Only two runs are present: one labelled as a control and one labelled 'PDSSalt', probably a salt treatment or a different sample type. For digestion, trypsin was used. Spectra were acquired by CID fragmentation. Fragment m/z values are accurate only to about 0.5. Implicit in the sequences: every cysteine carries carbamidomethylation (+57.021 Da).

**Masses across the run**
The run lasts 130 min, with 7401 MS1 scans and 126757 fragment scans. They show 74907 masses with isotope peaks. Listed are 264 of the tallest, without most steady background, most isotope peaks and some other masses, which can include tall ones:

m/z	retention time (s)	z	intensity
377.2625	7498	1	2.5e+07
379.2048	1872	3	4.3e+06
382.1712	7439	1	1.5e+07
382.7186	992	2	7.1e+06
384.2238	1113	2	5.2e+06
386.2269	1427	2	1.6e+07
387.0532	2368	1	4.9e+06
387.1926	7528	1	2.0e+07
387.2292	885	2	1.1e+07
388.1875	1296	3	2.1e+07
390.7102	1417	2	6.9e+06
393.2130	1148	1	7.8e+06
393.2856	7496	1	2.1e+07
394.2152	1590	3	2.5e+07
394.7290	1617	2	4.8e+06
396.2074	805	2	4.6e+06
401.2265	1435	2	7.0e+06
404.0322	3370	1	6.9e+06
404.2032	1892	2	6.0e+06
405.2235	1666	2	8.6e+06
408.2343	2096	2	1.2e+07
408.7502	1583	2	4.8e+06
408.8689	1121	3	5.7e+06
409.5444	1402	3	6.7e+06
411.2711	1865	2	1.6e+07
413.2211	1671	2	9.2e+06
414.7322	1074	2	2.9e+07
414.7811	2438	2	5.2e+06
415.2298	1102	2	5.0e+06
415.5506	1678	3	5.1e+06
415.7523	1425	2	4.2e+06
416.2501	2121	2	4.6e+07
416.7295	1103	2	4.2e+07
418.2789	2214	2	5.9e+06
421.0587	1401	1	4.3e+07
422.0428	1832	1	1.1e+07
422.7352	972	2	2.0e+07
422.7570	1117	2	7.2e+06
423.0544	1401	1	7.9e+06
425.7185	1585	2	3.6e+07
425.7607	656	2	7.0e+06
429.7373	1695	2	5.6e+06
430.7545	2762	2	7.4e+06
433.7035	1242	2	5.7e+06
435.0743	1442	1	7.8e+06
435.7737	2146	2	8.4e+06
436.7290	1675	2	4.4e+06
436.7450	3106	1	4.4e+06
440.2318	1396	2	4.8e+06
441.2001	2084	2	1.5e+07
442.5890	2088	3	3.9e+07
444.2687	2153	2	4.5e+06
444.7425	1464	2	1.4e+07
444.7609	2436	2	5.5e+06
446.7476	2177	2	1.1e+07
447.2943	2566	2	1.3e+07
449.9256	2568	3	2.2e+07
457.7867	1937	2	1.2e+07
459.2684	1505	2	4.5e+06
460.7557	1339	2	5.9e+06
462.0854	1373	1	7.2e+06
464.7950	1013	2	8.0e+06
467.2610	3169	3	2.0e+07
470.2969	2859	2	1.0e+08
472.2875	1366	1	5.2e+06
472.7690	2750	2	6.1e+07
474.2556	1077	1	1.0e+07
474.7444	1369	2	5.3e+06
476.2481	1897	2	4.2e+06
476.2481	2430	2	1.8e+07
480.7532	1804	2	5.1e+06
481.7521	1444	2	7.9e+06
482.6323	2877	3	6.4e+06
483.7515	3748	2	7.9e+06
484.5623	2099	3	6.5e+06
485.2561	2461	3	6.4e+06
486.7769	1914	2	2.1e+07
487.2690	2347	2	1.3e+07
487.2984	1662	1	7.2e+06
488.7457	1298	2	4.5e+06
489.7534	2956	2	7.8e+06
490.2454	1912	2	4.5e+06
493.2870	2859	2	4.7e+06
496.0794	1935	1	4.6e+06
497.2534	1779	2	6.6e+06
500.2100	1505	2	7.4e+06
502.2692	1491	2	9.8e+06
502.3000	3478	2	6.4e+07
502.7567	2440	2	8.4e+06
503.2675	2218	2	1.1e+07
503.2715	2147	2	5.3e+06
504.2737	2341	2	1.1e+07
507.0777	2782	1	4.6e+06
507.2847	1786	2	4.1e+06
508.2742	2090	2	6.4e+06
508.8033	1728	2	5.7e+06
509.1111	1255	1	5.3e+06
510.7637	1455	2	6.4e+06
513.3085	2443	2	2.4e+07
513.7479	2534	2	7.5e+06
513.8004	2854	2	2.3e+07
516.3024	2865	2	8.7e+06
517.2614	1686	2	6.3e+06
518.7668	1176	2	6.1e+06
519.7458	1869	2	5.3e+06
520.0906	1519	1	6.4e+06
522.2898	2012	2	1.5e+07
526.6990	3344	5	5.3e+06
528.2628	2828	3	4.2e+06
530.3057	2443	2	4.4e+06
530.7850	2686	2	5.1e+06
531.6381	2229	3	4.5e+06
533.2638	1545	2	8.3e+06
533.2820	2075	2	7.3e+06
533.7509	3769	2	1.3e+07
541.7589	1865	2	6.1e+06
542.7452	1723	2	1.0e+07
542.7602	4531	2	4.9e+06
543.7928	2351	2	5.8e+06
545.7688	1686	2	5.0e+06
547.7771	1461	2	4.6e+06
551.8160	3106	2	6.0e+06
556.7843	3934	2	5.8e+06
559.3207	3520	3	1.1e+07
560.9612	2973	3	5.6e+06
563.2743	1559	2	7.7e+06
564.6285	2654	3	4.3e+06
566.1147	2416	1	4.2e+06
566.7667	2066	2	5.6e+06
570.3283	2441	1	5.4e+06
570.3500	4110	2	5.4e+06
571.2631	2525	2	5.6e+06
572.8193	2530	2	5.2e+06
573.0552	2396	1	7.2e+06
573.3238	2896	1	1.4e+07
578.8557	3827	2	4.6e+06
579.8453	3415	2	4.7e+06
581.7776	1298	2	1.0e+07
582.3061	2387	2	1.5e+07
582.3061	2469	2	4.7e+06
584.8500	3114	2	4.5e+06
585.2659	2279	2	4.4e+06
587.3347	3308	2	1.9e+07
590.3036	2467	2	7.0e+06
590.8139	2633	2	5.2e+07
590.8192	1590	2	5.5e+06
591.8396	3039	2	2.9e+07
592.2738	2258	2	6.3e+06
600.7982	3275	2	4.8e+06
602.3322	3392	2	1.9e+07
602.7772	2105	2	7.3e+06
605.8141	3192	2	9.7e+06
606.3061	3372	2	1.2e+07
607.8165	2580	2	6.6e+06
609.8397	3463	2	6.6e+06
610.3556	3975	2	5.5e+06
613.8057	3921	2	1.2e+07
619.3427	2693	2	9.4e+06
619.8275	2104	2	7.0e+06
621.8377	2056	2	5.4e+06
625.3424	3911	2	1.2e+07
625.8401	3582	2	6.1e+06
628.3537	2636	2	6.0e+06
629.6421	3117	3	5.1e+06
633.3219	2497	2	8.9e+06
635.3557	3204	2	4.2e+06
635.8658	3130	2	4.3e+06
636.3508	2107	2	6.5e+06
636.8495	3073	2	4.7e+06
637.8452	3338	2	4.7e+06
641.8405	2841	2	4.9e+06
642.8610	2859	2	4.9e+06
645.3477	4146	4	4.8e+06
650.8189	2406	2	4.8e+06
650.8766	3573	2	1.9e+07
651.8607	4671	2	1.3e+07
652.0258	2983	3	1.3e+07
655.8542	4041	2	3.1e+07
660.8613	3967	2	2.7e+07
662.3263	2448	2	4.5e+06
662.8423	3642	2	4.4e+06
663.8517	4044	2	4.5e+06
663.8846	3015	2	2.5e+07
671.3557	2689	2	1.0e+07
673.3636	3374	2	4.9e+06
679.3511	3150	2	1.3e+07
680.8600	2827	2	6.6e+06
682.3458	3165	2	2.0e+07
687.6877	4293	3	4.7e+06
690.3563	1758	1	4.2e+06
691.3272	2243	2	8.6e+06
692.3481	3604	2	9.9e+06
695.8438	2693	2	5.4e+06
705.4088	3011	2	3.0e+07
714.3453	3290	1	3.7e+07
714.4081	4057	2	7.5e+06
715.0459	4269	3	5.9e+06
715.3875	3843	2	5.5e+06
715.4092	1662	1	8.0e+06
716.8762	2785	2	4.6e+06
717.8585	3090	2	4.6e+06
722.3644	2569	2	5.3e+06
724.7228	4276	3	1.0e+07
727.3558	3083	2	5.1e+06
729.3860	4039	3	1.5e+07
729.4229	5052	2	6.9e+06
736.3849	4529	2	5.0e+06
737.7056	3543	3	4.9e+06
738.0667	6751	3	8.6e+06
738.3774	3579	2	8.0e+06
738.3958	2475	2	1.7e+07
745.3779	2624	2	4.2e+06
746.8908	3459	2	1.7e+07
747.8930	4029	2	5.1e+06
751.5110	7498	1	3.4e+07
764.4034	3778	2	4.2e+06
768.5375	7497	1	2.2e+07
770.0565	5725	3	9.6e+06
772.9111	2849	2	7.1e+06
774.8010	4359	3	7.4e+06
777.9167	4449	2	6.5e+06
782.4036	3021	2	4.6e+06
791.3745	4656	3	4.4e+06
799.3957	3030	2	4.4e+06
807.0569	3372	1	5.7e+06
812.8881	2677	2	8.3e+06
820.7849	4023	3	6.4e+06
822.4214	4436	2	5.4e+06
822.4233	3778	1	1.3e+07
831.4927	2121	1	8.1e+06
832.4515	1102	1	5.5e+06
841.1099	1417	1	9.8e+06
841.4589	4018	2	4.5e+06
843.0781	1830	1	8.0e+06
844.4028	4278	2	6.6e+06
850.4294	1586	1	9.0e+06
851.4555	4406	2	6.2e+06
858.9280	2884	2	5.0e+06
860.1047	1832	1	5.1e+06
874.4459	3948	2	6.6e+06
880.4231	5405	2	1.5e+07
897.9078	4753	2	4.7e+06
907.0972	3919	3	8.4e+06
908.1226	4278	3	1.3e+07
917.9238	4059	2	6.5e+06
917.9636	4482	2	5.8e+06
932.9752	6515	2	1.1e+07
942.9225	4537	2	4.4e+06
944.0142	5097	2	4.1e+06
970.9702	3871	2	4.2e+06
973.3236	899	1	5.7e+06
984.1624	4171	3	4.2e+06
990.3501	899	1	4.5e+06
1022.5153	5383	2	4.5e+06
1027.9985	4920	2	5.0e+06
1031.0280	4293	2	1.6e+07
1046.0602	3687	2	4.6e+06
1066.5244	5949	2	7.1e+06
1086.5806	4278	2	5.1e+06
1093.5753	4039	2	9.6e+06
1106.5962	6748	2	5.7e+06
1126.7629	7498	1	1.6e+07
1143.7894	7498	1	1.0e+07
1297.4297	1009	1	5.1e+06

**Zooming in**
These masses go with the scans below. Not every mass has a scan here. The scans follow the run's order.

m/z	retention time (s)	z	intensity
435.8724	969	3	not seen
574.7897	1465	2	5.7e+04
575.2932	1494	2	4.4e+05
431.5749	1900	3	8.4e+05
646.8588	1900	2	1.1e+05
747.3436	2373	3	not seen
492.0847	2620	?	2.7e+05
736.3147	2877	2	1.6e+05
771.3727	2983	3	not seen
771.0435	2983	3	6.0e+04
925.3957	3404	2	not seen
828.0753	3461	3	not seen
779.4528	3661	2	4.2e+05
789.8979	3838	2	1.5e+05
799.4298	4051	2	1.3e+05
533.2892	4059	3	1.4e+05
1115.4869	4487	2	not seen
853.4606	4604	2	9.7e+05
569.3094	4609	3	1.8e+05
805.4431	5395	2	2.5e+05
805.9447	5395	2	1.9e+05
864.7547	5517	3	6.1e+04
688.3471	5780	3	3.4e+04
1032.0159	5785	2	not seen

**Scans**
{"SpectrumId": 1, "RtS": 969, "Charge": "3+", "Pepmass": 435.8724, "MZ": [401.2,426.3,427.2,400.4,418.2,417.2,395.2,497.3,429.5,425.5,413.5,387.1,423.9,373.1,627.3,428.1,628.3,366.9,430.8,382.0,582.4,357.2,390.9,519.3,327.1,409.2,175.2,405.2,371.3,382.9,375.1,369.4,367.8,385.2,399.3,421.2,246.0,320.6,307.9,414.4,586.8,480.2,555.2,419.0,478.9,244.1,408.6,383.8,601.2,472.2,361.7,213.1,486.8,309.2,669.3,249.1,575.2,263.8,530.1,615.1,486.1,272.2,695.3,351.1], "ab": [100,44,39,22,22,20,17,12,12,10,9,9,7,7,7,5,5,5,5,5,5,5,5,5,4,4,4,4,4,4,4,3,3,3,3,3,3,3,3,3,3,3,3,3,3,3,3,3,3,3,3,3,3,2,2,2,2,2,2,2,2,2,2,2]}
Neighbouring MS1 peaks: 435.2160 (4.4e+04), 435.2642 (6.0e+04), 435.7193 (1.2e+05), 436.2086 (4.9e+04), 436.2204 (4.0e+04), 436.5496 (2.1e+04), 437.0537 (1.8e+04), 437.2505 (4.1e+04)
Peak labels: nothing assigned
Best hit: no peptide assigned

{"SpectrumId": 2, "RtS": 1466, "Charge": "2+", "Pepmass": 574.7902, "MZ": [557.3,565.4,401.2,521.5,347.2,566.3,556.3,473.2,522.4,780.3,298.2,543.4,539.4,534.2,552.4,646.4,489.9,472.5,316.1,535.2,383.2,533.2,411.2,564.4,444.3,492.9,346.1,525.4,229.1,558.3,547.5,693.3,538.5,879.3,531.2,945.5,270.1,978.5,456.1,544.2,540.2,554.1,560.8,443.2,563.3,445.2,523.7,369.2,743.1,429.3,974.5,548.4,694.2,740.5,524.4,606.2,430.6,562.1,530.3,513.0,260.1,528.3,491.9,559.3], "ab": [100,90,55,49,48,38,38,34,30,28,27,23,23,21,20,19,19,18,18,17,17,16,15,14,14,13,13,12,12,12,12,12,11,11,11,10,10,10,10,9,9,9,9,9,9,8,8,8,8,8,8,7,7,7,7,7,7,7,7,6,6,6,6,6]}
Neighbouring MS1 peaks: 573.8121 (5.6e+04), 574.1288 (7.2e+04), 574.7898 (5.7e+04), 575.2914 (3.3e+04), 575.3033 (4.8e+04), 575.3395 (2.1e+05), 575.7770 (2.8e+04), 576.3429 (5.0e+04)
Peak labels:
606.2	y5
693.3	y6
347.2	y6 2+
780.3	y7
879.3	y8
978.5	y9
489.9	y9 2+
539.4	y10 2+
270.1	b3
369.2	b4
543.4	b6
974.5	b10
229.1	y2-NH3
530.3	y10-H2O 2+
525.4	b6-H2O
565.4	precursor-H2O 2+
544.2	b6 iso1
Best hit: AVVVSSAECAR
Conf.: 99%

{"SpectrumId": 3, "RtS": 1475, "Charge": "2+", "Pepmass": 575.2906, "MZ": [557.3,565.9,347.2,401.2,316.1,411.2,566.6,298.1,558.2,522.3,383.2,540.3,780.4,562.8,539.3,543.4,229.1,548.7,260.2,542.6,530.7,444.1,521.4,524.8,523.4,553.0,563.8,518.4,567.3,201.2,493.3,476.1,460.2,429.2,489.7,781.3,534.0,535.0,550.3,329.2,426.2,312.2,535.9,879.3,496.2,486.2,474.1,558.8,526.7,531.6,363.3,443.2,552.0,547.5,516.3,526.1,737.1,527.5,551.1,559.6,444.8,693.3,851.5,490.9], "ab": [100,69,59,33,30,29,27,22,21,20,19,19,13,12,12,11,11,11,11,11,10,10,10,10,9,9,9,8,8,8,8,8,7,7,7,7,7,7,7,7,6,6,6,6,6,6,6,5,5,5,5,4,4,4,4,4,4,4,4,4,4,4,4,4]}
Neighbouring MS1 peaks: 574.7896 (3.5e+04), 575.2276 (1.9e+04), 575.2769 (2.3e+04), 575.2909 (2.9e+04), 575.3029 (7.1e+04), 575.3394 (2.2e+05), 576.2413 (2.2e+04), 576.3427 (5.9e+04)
Peak labels:
693.3	y6
347.2	y6 2+
780.4	y7
879.3	y8
539.3	y10 2+
543.4	b6
229.1	y2-NH3
565.9	precursor-H2O 2+
781.3	y7 iso1
Best hit: AVVVSSAECAR selected as M+1
Conf.: 85%

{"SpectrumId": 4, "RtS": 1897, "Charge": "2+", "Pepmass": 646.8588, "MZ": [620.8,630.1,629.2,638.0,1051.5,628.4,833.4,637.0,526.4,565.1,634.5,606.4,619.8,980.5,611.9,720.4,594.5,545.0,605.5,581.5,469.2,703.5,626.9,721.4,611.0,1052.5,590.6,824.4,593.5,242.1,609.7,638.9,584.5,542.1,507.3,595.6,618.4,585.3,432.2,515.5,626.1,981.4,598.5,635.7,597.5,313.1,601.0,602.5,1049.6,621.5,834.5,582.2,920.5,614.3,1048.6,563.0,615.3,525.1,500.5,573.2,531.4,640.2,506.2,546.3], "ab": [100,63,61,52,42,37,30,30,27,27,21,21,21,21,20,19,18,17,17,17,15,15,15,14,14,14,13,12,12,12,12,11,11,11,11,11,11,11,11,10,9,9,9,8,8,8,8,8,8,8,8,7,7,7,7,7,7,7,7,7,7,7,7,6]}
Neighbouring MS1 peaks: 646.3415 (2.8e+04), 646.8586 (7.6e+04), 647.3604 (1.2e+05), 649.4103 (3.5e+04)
Peak labels:
469.2	y5
606.4	y6
720.4	y7
833.4	y8
980.5	y9
1051.5	y10
526.4	y10 2+
242.1	b2
313.1	b3
573.2	b5
824.4	b7
1049.6	b10
432.2	a4
638.0	precursor-H2O 2+
834.5	y8 iso1
981.4	y9 iso1
1052.5	y10 iso1
Best hit: IQAFLNHPAGPK
Conf.: 99%

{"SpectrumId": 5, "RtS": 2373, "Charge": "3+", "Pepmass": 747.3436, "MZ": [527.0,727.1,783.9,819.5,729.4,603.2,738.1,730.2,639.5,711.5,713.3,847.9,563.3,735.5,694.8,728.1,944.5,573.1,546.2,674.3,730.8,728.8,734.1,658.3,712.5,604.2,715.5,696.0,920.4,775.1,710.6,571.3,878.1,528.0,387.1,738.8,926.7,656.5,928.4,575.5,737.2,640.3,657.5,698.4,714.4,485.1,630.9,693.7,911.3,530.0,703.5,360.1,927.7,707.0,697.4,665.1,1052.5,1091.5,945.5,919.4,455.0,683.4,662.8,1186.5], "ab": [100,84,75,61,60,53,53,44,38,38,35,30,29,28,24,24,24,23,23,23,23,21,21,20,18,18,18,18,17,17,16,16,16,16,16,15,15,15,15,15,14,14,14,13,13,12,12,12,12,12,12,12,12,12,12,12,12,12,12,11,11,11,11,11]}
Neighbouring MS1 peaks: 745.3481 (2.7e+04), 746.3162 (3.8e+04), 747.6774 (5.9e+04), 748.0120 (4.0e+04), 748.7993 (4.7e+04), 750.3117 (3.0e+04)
Peak labels:
360.1	y3
546.2	y5
603.2	y6
674.3	y7
920.4	y22 2+
658.3	b7
729.4	b8
928.4	b11
783.9	b19 2+
819.5	b20 2+
847.9	b21 2+
604.2	y6 iso1
Best hit: VEDGEGAAGAAADAPAAAAAGGEGQR
Conf.: 90%

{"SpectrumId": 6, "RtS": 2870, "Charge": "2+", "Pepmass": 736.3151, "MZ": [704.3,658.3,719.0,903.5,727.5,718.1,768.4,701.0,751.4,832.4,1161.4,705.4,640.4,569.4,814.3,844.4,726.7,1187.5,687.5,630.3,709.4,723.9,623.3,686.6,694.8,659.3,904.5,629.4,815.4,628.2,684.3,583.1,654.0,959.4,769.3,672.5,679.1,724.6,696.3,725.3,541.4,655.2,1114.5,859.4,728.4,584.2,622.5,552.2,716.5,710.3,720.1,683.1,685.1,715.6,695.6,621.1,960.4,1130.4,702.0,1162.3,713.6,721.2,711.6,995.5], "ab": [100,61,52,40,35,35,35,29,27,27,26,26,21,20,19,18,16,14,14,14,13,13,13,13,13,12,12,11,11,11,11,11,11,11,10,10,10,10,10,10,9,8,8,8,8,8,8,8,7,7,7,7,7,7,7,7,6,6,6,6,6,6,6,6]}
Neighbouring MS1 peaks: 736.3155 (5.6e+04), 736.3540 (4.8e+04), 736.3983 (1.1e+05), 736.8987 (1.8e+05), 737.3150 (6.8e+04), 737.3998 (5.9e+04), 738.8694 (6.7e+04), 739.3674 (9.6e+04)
Peak labels:
658.3	y6
844.4	y7
959.4	y8
1161.4	y10
628.2	b5
814.3	b6
640.4	y6-H2O
727.5	precursor-H2O 2+
659.3	y6 iso1
815.4	b6 iso1
960.4	y8 iso1
1162.3	y10 iso1
Best hit: YFSDDWPNNASR
Conf.: 90%

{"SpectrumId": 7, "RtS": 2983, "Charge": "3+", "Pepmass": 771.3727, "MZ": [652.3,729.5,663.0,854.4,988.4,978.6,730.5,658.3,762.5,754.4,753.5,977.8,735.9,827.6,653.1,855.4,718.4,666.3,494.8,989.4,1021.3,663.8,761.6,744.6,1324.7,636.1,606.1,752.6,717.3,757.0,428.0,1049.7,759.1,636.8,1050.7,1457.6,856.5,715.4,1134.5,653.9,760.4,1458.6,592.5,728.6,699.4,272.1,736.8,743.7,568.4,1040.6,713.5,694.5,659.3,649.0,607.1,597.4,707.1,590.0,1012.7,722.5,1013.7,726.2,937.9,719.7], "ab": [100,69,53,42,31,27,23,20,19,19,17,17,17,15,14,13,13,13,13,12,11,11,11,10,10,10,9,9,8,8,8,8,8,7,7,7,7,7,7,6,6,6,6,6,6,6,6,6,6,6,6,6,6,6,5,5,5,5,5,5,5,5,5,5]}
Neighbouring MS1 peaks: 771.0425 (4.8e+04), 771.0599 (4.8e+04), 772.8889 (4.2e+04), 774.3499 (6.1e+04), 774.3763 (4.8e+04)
Peak labels:
658.3	y6
854.4	y8
428.0	y8 2+
715.4	y13 2+
978.6	y18 2+
1049.7	y20 2+
636.8	b12 2+
729.5	b14 2+
568.4	y11-H2O 2+
659.3	y6 iso1
855.4	y8 iso1
Best hit: N(deam)VAAGDKEPEFLGEPVPADEAR
Conf.: 85%

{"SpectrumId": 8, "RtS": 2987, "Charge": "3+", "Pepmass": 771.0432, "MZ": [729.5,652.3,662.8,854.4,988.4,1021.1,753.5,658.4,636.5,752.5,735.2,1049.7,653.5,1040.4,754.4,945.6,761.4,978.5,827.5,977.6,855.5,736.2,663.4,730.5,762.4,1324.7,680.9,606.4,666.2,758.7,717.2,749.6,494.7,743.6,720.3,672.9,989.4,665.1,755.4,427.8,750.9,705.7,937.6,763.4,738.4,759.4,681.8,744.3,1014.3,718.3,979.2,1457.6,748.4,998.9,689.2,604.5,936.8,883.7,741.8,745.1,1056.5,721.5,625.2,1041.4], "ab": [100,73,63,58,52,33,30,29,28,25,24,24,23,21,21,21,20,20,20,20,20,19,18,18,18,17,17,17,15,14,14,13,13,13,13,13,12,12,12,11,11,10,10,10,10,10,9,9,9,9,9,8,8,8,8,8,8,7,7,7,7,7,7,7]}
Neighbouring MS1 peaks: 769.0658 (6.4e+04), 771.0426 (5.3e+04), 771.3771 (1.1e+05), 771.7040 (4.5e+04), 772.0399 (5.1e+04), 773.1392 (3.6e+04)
Against scan 7, this peptide measures about 0.99 Da lighter. Shared peaks include that scan's b12 2+, b14 2+, y6, y8, y8 2+, y18 2+ and y20 2+.
Peak labels:
658.4	y6
854.4	y8
427.8	y8 2+
1040.4	y10
978.5	y18 2+
1014.3	y19 2+
1049.7	y20 2+
636.5	b12 2+
665.1	b13 2+
1457.6	b14
729.5	b14 2+
827.5	b16 2+
883.7	y16-H2O 2+
720.3	b14-H2O 2+
855.5	y8 iso1
1041.4	y10 iso1
Best hit: NVAAGDKEPEFLGEPVPADEAR
Conf.: 90%

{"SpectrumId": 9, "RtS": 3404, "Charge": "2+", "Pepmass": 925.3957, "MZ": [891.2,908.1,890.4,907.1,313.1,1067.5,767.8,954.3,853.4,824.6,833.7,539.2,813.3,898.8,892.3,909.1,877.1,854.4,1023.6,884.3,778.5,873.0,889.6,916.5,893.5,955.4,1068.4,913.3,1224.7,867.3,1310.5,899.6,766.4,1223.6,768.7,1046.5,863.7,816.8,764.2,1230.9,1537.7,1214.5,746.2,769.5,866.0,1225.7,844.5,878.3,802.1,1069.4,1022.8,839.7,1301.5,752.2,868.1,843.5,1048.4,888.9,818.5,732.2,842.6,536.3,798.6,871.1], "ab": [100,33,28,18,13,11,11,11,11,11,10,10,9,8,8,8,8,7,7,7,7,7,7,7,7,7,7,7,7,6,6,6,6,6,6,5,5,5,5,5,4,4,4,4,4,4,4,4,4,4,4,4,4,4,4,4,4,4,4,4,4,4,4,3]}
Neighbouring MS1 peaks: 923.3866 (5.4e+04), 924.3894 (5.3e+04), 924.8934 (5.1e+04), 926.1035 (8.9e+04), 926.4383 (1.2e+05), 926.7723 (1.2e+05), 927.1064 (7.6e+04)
Peak labels:
539.2	y4
766.4	y6
853.4	y7
954.3	y8
1067.5	y9
1214.5	y10
1301.5	y11
1310.5	b11
764.2	b6-H2O
867.3	a7
854.4	y7 iso1
955.4	y8 iso1
1068.4	y9 iso1
Best hit: EEECSFLTSQVTCMK selected as M+1
Conf.: 90%

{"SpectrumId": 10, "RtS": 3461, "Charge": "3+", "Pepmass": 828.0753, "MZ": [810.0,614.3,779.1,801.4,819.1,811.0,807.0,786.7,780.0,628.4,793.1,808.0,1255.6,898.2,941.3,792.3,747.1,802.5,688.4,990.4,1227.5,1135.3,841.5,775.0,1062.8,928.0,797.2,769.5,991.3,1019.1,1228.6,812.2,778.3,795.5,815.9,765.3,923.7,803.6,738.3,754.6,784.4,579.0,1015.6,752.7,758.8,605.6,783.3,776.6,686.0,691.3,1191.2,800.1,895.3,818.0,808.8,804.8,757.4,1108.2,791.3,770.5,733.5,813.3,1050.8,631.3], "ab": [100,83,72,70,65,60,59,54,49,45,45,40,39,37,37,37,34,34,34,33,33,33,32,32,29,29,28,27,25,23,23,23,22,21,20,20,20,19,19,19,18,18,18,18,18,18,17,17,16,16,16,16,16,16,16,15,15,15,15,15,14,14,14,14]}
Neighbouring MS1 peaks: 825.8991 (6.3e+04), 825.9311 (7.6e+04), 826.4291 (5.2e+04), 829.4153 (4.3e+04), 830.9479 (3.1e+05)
Peak labels:
631.3	y7
688.4	y8
801.4	y9
1015.6	y11
1227.5	y13
614.3	y13 2+
1135.3	y22 2+
579.0	b10 2+
1255.6	b11
628.4	b11 2+
792.3	b14 2+
898.2	b16 2+
990.4	b19 2+
1019.1	b20 2+
1062.8	b21 2+
841.5	b7 or b15 2+
802.5	y9 iso1
1228.6	y13 iso1
Best hit: NVDEQVRPAFVPDDVIGGAGSPDK
Conf.: 99%

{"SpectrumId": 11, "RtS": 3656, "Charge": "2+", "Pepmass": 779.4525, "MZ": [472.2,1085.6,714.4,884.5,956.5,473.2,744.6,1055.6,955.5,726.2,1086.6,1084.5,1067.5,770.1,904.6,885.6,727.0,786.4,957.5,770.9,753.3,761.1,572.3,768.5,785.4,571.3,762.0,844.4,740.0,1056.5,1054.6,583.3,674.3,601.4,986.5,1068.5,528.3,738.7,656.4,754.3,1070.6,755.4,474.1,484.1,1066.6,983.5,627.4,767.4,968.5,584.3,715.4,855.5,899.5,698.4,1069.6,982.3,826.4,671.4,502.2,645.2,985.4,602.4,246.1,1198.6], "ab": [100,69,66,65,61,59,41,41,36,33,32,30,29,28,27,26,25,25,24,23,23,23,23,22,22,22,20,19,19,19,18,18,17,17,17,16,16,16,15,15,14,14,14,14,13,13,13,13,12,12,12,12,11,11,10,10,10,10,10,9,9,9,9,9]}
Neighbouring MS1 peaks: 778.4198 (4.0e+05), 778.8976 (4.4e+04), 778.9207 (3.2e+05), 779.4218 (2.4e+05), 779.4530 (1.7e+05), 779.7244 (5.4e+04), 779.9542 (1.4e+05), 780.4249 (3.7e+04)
Peak labels:
246.1	y2
714.4	y7
785.4	y8
884.5	y9
983.5	y10
1070.6	y11
674.3	b6
844.4	b8
1085.6	b11
656.4	b6-H2O
826.4	b8-H2O
1067.5	b11-H2O
1198.6	y12 or b12
715.4	y7 iso1
885.6	y9 iso1
1086.6	b11 iso1
Best hit: FLVQSVVAPSGINVK
Conf.: 99%

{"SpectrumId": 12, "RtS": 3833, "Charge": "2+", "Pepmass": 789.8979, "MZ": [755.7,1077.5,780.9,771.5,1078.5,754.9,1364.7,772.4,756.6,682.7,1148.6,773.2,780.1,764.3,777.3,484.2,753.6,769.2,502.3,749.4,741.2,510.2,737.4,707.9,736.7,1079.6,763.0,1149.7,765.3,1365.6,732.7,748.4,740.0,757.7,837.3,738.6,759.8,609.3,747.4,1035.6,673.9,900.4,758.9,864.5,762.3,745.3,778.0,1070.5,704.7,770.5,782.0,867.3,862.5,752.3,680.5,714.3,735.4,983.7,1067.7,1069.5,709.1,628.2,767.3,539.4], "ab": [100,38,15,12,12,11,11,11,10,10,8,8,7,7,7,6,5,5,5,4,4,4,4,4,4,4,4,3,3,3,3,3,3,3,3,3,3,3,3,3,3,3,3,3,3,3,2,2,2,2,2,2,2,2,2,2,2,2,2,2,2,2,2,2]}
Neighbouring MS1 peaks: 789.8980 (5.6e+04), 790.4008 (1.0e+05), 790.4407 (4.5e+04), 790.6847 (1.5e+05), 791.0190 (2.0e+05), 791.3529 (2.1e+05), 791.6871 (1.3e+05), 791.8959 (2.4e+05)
Peak labels:
510.2	y4
609.3	y5
867.3	y7
1077.5	y9
1148.6	y10
1364.7	y12
682.7	y12 2+
502.3	b5
1069.5	b10
484.2	b5-H2O
780.9	precursor-H2O 2+
1078.5	y9 iso1
1149.7	y10 iso1
1365.6	y12 iso1
Best hit: TLSEAPIEEVFTDK
Conf.: 99%

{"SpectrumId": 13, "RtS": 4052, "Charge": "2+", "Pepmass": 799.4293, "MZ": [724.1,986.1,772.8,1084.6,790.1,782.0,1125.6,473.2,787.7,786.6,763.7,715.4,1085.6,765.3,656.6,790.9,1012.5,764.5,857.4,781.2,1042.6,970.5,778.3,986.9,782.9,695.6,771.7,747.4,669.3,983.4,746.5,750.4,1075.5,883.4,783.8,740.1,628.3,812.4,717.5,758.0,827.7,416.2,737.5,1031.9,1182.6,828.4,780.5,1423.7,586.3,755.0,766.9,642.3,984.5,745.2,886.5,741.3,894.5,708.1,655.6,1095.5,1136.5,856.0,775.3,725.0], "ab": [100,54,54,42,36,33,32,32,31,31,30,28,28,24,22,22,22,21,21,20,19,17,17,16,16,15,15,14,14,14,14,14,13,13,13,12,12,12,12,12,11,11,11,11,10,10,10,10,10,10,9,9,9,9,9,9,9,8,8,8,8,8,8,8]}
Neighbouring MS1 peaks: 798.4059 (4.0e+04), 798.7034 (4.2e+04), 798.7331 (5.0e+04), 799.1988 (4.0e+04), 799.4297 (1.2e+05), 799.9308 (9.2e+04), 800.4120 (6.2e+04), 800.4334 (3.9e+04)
Peak labels:
416.2	y3
473.2	y4
586.3	y5
715.4	y6
786.6	y7
857.4	y8
970.5	y9
763.7	y14 2+
628.3	b6
812.4	b8
883.4	b9
1012.5	b10
1125.6	b11
1182.6	b12
1423.7	b14
790.1	precursor-H2O 2+
Best hit: AQEEAVLAAELGQLR
Conf.: 99%

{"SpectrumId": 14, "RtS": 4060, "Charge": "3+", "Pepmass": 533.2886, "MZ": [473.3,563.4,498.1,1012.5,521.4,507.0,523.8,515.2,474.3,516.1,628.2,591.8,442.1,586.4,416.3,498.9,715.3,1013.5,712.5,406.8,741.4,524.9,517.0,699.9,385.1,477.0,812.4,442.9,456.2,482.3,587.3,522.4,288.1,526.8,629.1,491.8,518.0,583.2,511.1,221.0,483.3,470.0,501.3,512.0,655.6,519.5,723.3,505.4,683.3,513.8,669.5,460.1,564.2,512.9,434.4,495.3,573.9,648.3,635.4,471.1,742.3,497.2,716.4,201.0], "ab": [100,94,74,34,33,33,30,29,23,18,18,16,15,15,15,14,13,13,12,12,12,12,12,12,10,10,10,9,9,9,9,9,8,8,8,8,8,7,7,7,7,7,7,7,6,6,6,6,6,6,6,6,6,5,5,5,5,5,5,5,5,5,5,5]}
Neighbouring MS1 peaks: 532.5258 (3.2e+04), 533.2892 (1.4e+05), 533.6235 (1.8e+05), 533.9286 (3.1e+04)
The same neutral mass as scan 13, at another charge and at about the same time. Recurring here: that scan's b6, b8, b10, y3, y4, y5 and y6.
Peak labels:
288.1	y2
416.3	y3
473.3	y4
586.4	y5
715.3	y6
635.4	y12 2+
699.9	y13 2+
628.2	b6
741.4	b7
812.4	b8
406.8	b8 2+
442.1	b9 2+
1012.5	b10
507.0	b10 2+
563.4	b11 2+
591.8	b12 2+
712.5	b14 2+
456.2	y4-NH3
511.1	b5-H2O
498.1	b10-H2O 2+
474.3	y4 iso1
629.1	b6 iso1
716.4	y6 iso1
742.3	b7 iso1
1013.5	b10 iso1
Best hit: AQEEAVLAAELGQLR
Conf.: 99%

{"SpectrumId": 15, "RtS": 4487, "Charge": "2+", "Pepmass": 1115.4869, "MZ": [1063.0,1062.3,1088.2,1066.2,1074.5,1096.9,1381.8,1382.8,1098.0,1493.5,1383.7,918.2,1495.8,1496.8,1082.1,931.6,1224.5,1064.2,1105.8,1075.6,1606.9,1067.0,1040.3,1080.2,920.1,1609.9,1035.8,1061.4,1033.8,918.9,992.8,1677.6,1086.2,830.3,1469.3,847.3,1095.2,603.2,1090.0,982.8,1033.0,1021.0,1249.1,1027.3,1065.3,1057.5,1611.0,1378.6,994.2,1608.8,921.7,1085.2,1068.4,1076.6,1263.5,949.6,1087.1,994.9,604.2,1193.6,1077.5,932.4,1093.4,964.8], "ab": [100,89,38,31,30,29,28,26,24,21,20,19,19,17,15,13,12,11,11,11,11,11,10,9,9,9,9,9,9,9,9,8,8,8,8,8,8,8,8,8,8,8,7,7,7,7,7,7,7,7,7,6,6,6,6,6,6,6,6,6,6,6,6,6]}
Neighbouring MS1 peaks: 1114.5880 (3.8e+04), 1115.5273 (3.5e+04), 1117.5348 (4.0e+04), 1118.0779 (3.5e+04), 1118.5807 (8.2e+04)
Peak labels:
1263.5	y11
1378.6	y12
1493.5	y13
1606.9	y14
1677.6	y15
1193.6	b10-H2O
Best hit: NQYFALDDDEEEAAEMALR
Conf.: 90%

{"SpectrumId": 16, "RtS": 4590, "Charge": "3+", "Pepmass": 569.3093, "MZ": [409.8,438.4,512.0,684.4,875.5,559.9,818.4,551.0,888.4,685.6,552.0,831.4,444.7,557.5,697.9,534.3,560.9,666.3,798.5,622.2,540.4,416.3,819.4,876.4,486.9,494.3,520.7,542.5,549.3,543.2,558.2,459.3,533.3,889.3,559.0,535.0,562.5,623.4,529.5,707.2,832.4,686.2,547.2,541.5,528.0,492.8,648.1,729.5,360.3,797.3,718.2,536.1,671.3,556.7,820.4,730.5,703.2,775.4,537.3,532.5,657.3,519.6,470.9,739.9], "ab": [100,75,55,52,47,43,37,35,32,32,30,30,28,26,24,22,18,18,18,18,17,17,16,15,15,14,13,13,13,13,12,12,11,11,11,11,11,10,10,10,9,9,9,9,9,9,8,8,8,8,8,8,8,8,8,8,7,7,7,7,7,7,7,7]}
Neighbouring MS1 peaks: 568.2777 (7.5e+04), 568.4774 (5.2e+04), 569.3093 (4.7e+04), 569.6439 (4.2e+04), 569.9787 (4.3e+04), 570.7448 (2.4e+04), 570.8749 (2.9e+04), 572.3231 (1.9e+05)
Peak labels:
494.3	y4
622.2	y5
818.4	y7
409.8	y7 2+
875.5	y8
438.4	y8 2+
512.0	y9 2+
684.4	b6
831.4	b7
416.3	b7 2+
888.4	b8
444.7	b8 2+
666.3	b6-H2O
543.2	a5 or b10 2+
819.4	y7 iso1
832.4	b7 iso1
876.4	y8 iso1
889.3	b8 iso1
Best hit: IAQEEIFGPVQSIFK
Conf.: 90%

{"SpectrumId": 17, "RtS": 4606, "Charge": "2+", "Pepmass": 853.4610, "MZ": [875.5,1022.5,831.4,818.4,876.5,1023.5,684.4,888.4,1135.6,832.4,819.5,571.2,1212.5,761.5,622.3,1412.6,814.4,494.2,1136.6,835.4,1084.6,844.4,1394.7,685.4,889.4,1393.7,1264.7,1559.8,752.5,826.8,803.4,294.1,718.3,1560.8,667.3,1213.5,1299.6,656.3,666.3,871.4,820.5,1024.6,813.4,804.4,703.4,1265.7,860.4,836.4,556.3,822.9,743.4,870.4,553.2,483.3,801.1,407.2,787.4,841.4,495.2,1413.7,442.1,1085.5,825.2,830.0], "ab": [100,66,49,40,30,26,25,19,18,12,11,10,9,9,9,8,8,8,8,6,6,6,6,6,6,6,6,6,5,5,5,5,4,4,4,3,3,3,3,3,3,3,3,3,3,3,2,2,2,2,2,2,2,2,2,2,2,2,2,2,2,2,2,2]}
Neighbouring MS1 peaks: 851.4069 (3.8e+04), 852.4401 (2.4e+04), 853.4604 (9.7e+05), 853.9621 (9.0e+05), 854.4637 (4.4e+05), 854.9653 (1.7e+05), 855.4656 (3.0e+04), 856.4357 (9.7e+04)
The same neutral mass as scan 16, at another charge and at about the same time. Shared peaks include scan 16's b6, b7, b8, y4, y5, y7 and y8.
Peak labels:
294.1	y2
407.2	y3
494.2	y4
622.3	y5
818.4	y7
875.5	y8
1022.5	y9
1135.6	y10
1264.7	y11
1393.7	y12
761.5	y13 2+
442.1	b4
571.2	b5
684.4	b6
831.4	b7
888.4	b8
1084.6	b10
1212.5	b11
1299.6	b12
1412.6	b13
1559.8	b14
703.4	y6-H2O
553.2	b5-H2O
666.3	b6-H2O
667.3	b6-NH3
813.4	b7-H2O
814.4	b7-NH3
870.4	b8-H2O
871.4	b8-NH3
1394.7	b13-H2O
656.3	a6
803.4	a7
844.4	precursor-H2O 2+
495.2	y4 iso1
685.4	b6 iso1
819.5	y7 iso1
832.4	b7 iso1
876.5	y8 iso1
889.4	b8 iso1
1023.5	y9 iso1
1085.5	b10 iso1
1136.6	y10 iso1
1213.5	b11 iso1
1265.7	y11 iso1
1413.7	b13 iso1
1560.8	b14 iso1
Best hit: IAQEEIFGPVQSIFK
Conf.: 99%

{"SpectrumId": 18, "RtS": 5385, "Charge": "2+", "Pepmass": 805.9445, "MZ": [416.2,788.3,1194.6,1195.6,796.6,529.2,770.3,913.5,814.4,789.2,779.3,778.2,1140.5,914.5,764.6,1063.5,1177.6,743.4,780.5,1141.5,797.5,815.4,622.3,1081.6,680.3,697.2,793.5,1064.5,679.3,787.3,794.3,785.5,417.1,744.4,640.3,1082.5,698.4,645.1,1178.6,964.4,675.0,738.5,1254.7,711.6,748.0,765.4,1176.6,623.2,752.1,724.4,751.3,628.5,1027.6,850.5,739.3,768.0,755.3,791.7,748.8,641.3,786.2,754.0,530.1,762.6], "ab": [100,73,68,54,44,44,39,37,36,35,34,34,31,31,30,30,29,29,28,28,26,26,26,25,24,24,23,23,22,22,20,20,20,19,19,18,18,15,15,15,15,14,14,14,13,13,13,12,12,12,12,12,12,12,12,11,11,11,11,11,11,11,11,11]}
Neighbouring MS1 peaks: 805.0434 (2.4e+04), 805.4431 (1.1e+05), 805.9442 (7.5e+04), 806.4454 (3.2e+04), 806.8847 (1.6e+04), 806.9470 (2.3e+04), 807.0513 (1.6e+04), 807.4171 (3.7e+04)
Peak labels:
416.2	y4
529.2	y5
743.4	y7
814.4	y8
913.5	y9
1140.5	y11
1081.6	b10
1194.6	b11
679.3	b6-H2O
680.3	b6-NH3
850.5	b8-NH3
964.4	b9-H2O
1063.5	b10-H2O
1176.6	b11-H2O
1177.6	b11-NH3
796.6	precursor-H2O 2+
417.1	y4 iso1
530.1	y5 iso1
1082.5	b10 iso1
1141.5	y11 iso1
1178.6	b11-NH3 iso1
1195.6	b11 iso1
Best hit: ENLLNLVADVLPDGK selected as M+1
Conf.: 99%

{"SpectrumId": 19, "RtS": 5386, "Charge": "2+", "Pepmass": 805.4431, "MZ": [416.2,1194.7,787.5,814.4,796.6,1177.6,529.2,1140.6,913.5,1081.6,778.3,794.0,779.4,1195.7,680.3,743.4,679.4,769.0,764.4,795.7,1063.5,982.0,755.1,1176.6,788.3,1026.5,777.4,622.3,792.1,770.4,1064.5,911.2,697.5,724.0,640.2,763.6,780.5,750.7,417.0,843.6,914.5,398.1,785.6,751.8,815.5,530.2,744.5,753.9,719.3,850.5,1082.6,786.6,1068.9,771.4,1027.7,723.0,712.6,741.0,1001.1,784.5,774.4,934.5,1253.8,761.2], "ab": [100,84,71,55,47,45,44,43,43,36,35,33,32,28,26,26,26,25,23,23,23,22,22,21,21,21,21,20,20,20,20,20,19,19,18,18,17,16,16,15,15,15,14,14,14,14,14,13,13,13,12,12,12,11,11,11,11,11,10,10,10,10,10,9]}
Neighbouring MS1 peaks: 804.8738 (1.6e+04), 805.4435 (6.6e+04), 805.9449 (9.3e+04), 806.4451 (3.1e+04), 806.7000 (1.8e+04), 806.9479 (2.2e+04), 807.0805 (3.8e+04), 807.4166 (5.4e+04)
Peak labels:
416.2	y4
529.2	y5
743.4	y7
814.4	y8
913.5	y9
1026.5	y10
1140.6	y11
1253.8	y12
741.0	y14 2+
697.5	b6
1081.6	b10
1194.7	b11
679.4	b6-H2O
680.3	b6-NH3
850.5	b8-NH3
1176.6	b11-H2O
796.6	precursor-H2O 2+
417.0	y4 iso1
530.2	y5 iso1
744.5	y7 iso1
815.5	y8 iso1
914.5	y9 iso1
1027.7	y10 iso1
1082.6	b10 iso1
1195.7	b11 iso1
Best hit: ENLLNLVADVLPDGK
Conf.: 99%

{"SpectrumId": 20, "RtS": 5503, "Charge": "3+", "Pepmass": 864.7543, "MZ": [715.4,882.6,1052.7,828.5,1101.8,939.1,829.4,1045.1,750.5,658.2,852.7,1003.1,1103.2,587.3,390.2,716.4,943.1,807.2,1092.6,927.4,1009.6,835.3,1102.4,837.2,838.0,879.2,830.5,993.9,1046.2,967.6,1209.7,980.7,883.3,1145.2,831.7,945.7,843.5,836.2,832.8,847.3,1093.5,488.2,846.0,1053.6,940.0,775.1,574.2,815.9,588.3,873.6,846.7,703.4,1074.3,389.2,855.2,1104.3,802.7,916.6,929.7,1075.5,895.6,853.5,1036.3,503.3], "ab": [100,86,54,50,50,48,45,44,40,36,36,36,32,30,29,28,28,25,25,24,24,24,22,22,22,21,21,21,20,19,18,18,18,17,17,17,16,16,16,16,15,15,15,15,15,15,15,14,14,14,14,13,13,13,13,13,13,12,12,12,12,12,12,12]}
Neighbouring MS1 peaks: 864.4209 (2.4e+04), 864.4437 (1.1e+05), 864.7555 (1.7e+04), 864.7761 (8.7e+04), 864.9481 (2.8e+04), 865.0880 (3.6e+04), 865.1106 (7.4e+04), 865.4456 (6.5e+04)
Peak labels: nothing assigned
Best hit: no confident match

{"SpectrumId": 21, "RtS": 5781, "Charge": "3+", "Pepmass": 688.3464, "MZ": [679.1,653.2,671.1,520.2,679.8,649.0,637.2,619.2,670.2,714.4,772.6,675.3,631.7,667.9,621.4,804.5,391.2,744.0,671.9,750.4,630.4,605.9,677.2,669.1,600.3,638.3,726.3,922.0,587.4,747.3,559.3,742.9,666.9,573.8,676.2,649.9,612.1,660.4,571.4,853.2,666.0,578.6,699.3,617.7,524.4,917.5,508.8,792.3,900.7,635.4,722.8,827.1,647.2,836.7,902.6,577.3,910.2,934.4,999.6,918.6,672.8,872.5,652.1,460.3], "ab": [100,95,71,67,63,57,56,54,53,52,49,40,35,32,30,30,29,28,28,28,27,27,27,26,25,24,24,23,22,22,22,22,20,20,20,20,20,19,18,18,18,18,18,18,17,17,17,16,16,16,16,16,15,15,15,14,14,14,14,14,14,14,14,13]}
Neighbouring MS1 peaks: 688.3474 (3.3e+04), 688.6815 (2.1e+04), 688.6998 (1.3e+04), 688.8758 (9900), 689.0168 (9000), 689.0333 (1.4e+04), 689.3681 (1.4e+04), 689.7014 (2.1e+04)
Peak labels:
391.2	y3
520.2	y4
619.2	y5
934.4	y8
524.4	y9 2+
573.8	y10 2+
630.4	y11 2+
744.0	y13 2+
922.0	y16 2+
577.3	b5
804.5	b7
917.5	b8
508.8	b9 2+
722.8	b13 2+
772.6	b14 2+
559.3	b5-H2O
Best hit: GYDQLLNLVLDEAVESER
Conf.: 99%

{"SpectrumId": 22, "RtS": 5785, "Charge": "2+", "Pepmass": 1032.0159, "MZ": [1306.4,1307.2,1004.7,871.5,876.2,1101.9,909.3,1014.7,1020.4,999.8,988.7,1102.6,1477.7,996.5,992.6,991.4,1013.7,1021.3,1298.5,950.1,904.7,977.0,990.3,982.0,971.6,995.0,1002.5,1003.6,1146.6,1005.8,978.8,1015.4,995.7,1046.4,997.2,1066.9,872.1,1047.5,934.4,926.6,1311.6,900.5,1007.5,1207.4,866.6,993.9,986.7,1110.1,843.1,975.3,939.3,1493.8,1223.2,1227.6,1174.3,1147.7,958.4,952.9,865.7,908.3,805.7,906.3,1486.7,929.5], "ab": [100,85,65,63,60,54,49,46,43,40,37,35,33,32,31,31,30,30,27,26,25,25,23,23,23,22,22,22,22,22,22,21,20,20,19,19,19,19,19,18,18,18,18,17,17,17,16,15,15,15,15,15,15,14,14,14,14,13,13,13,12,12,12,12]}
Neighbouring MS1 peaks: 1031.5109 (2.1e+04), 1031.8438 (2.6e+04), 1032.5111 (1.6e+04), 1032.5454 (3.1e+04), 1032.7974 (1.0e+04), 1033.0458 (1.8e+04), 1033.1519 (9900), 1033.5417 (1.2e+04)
Peak labels:
934.4	y8
1146.6	y10
1486.7	y13
900.5	b8-NH3
1227.6	b11-NH3
1147.7	y10 iso1
Best hit: GYDQLLNLVLDEAVESER
Conf.: 70%

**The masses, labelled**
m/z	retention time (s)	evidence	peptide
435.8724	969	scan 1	unassigned
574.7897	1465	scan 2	AVVVSSAECAR
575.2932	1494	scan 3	AVVVSSAECAR selected as M+1
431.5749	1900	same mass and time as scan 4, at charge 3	IQAFLNHPAGPK
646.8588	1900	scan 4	IQAFLNHPAGPK
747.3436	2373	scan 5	VEDGEGAAGAAADAPAAAAAGGEGQR
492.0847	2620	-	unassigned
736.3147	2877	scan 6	YFSDDWPNNASR
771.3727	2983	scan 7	N(deam)VAAGDKEPEFLGEPVPADEAR
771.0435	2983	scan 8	NVAAGDKEPEFLGEPVPADEAR
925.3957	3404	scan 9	EEECSFLTSQVTCMK selected as M+1
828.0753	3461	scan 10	NVDEQVRPAFVPDDVIGGAGSPDK
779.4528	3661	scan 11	FLVQSVVAPSGINVK
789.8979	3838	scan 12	TLSEAPIEEVFTDK
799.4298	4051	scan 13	AQEEAVLAAELGQLR
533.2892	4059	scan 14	AQEEAVLAAELGQLR
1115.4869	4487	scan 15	NQYFALDDDEEEAAEMALR
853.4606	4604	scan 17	IAQEEIFGPVQSIFK
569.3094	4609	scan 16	IAQEEIFGPVQSIFK
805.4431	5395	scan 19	ENLLNLVADVLPDGK
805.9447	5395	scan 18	ENLLNLVADVLPDGK selected as M+1
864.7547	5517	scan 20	unassigned
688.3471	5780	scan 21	GYDQLLNLVLDEAVESER
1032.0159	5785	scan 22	GYDQLLNLVLDEAVESER (uncertain)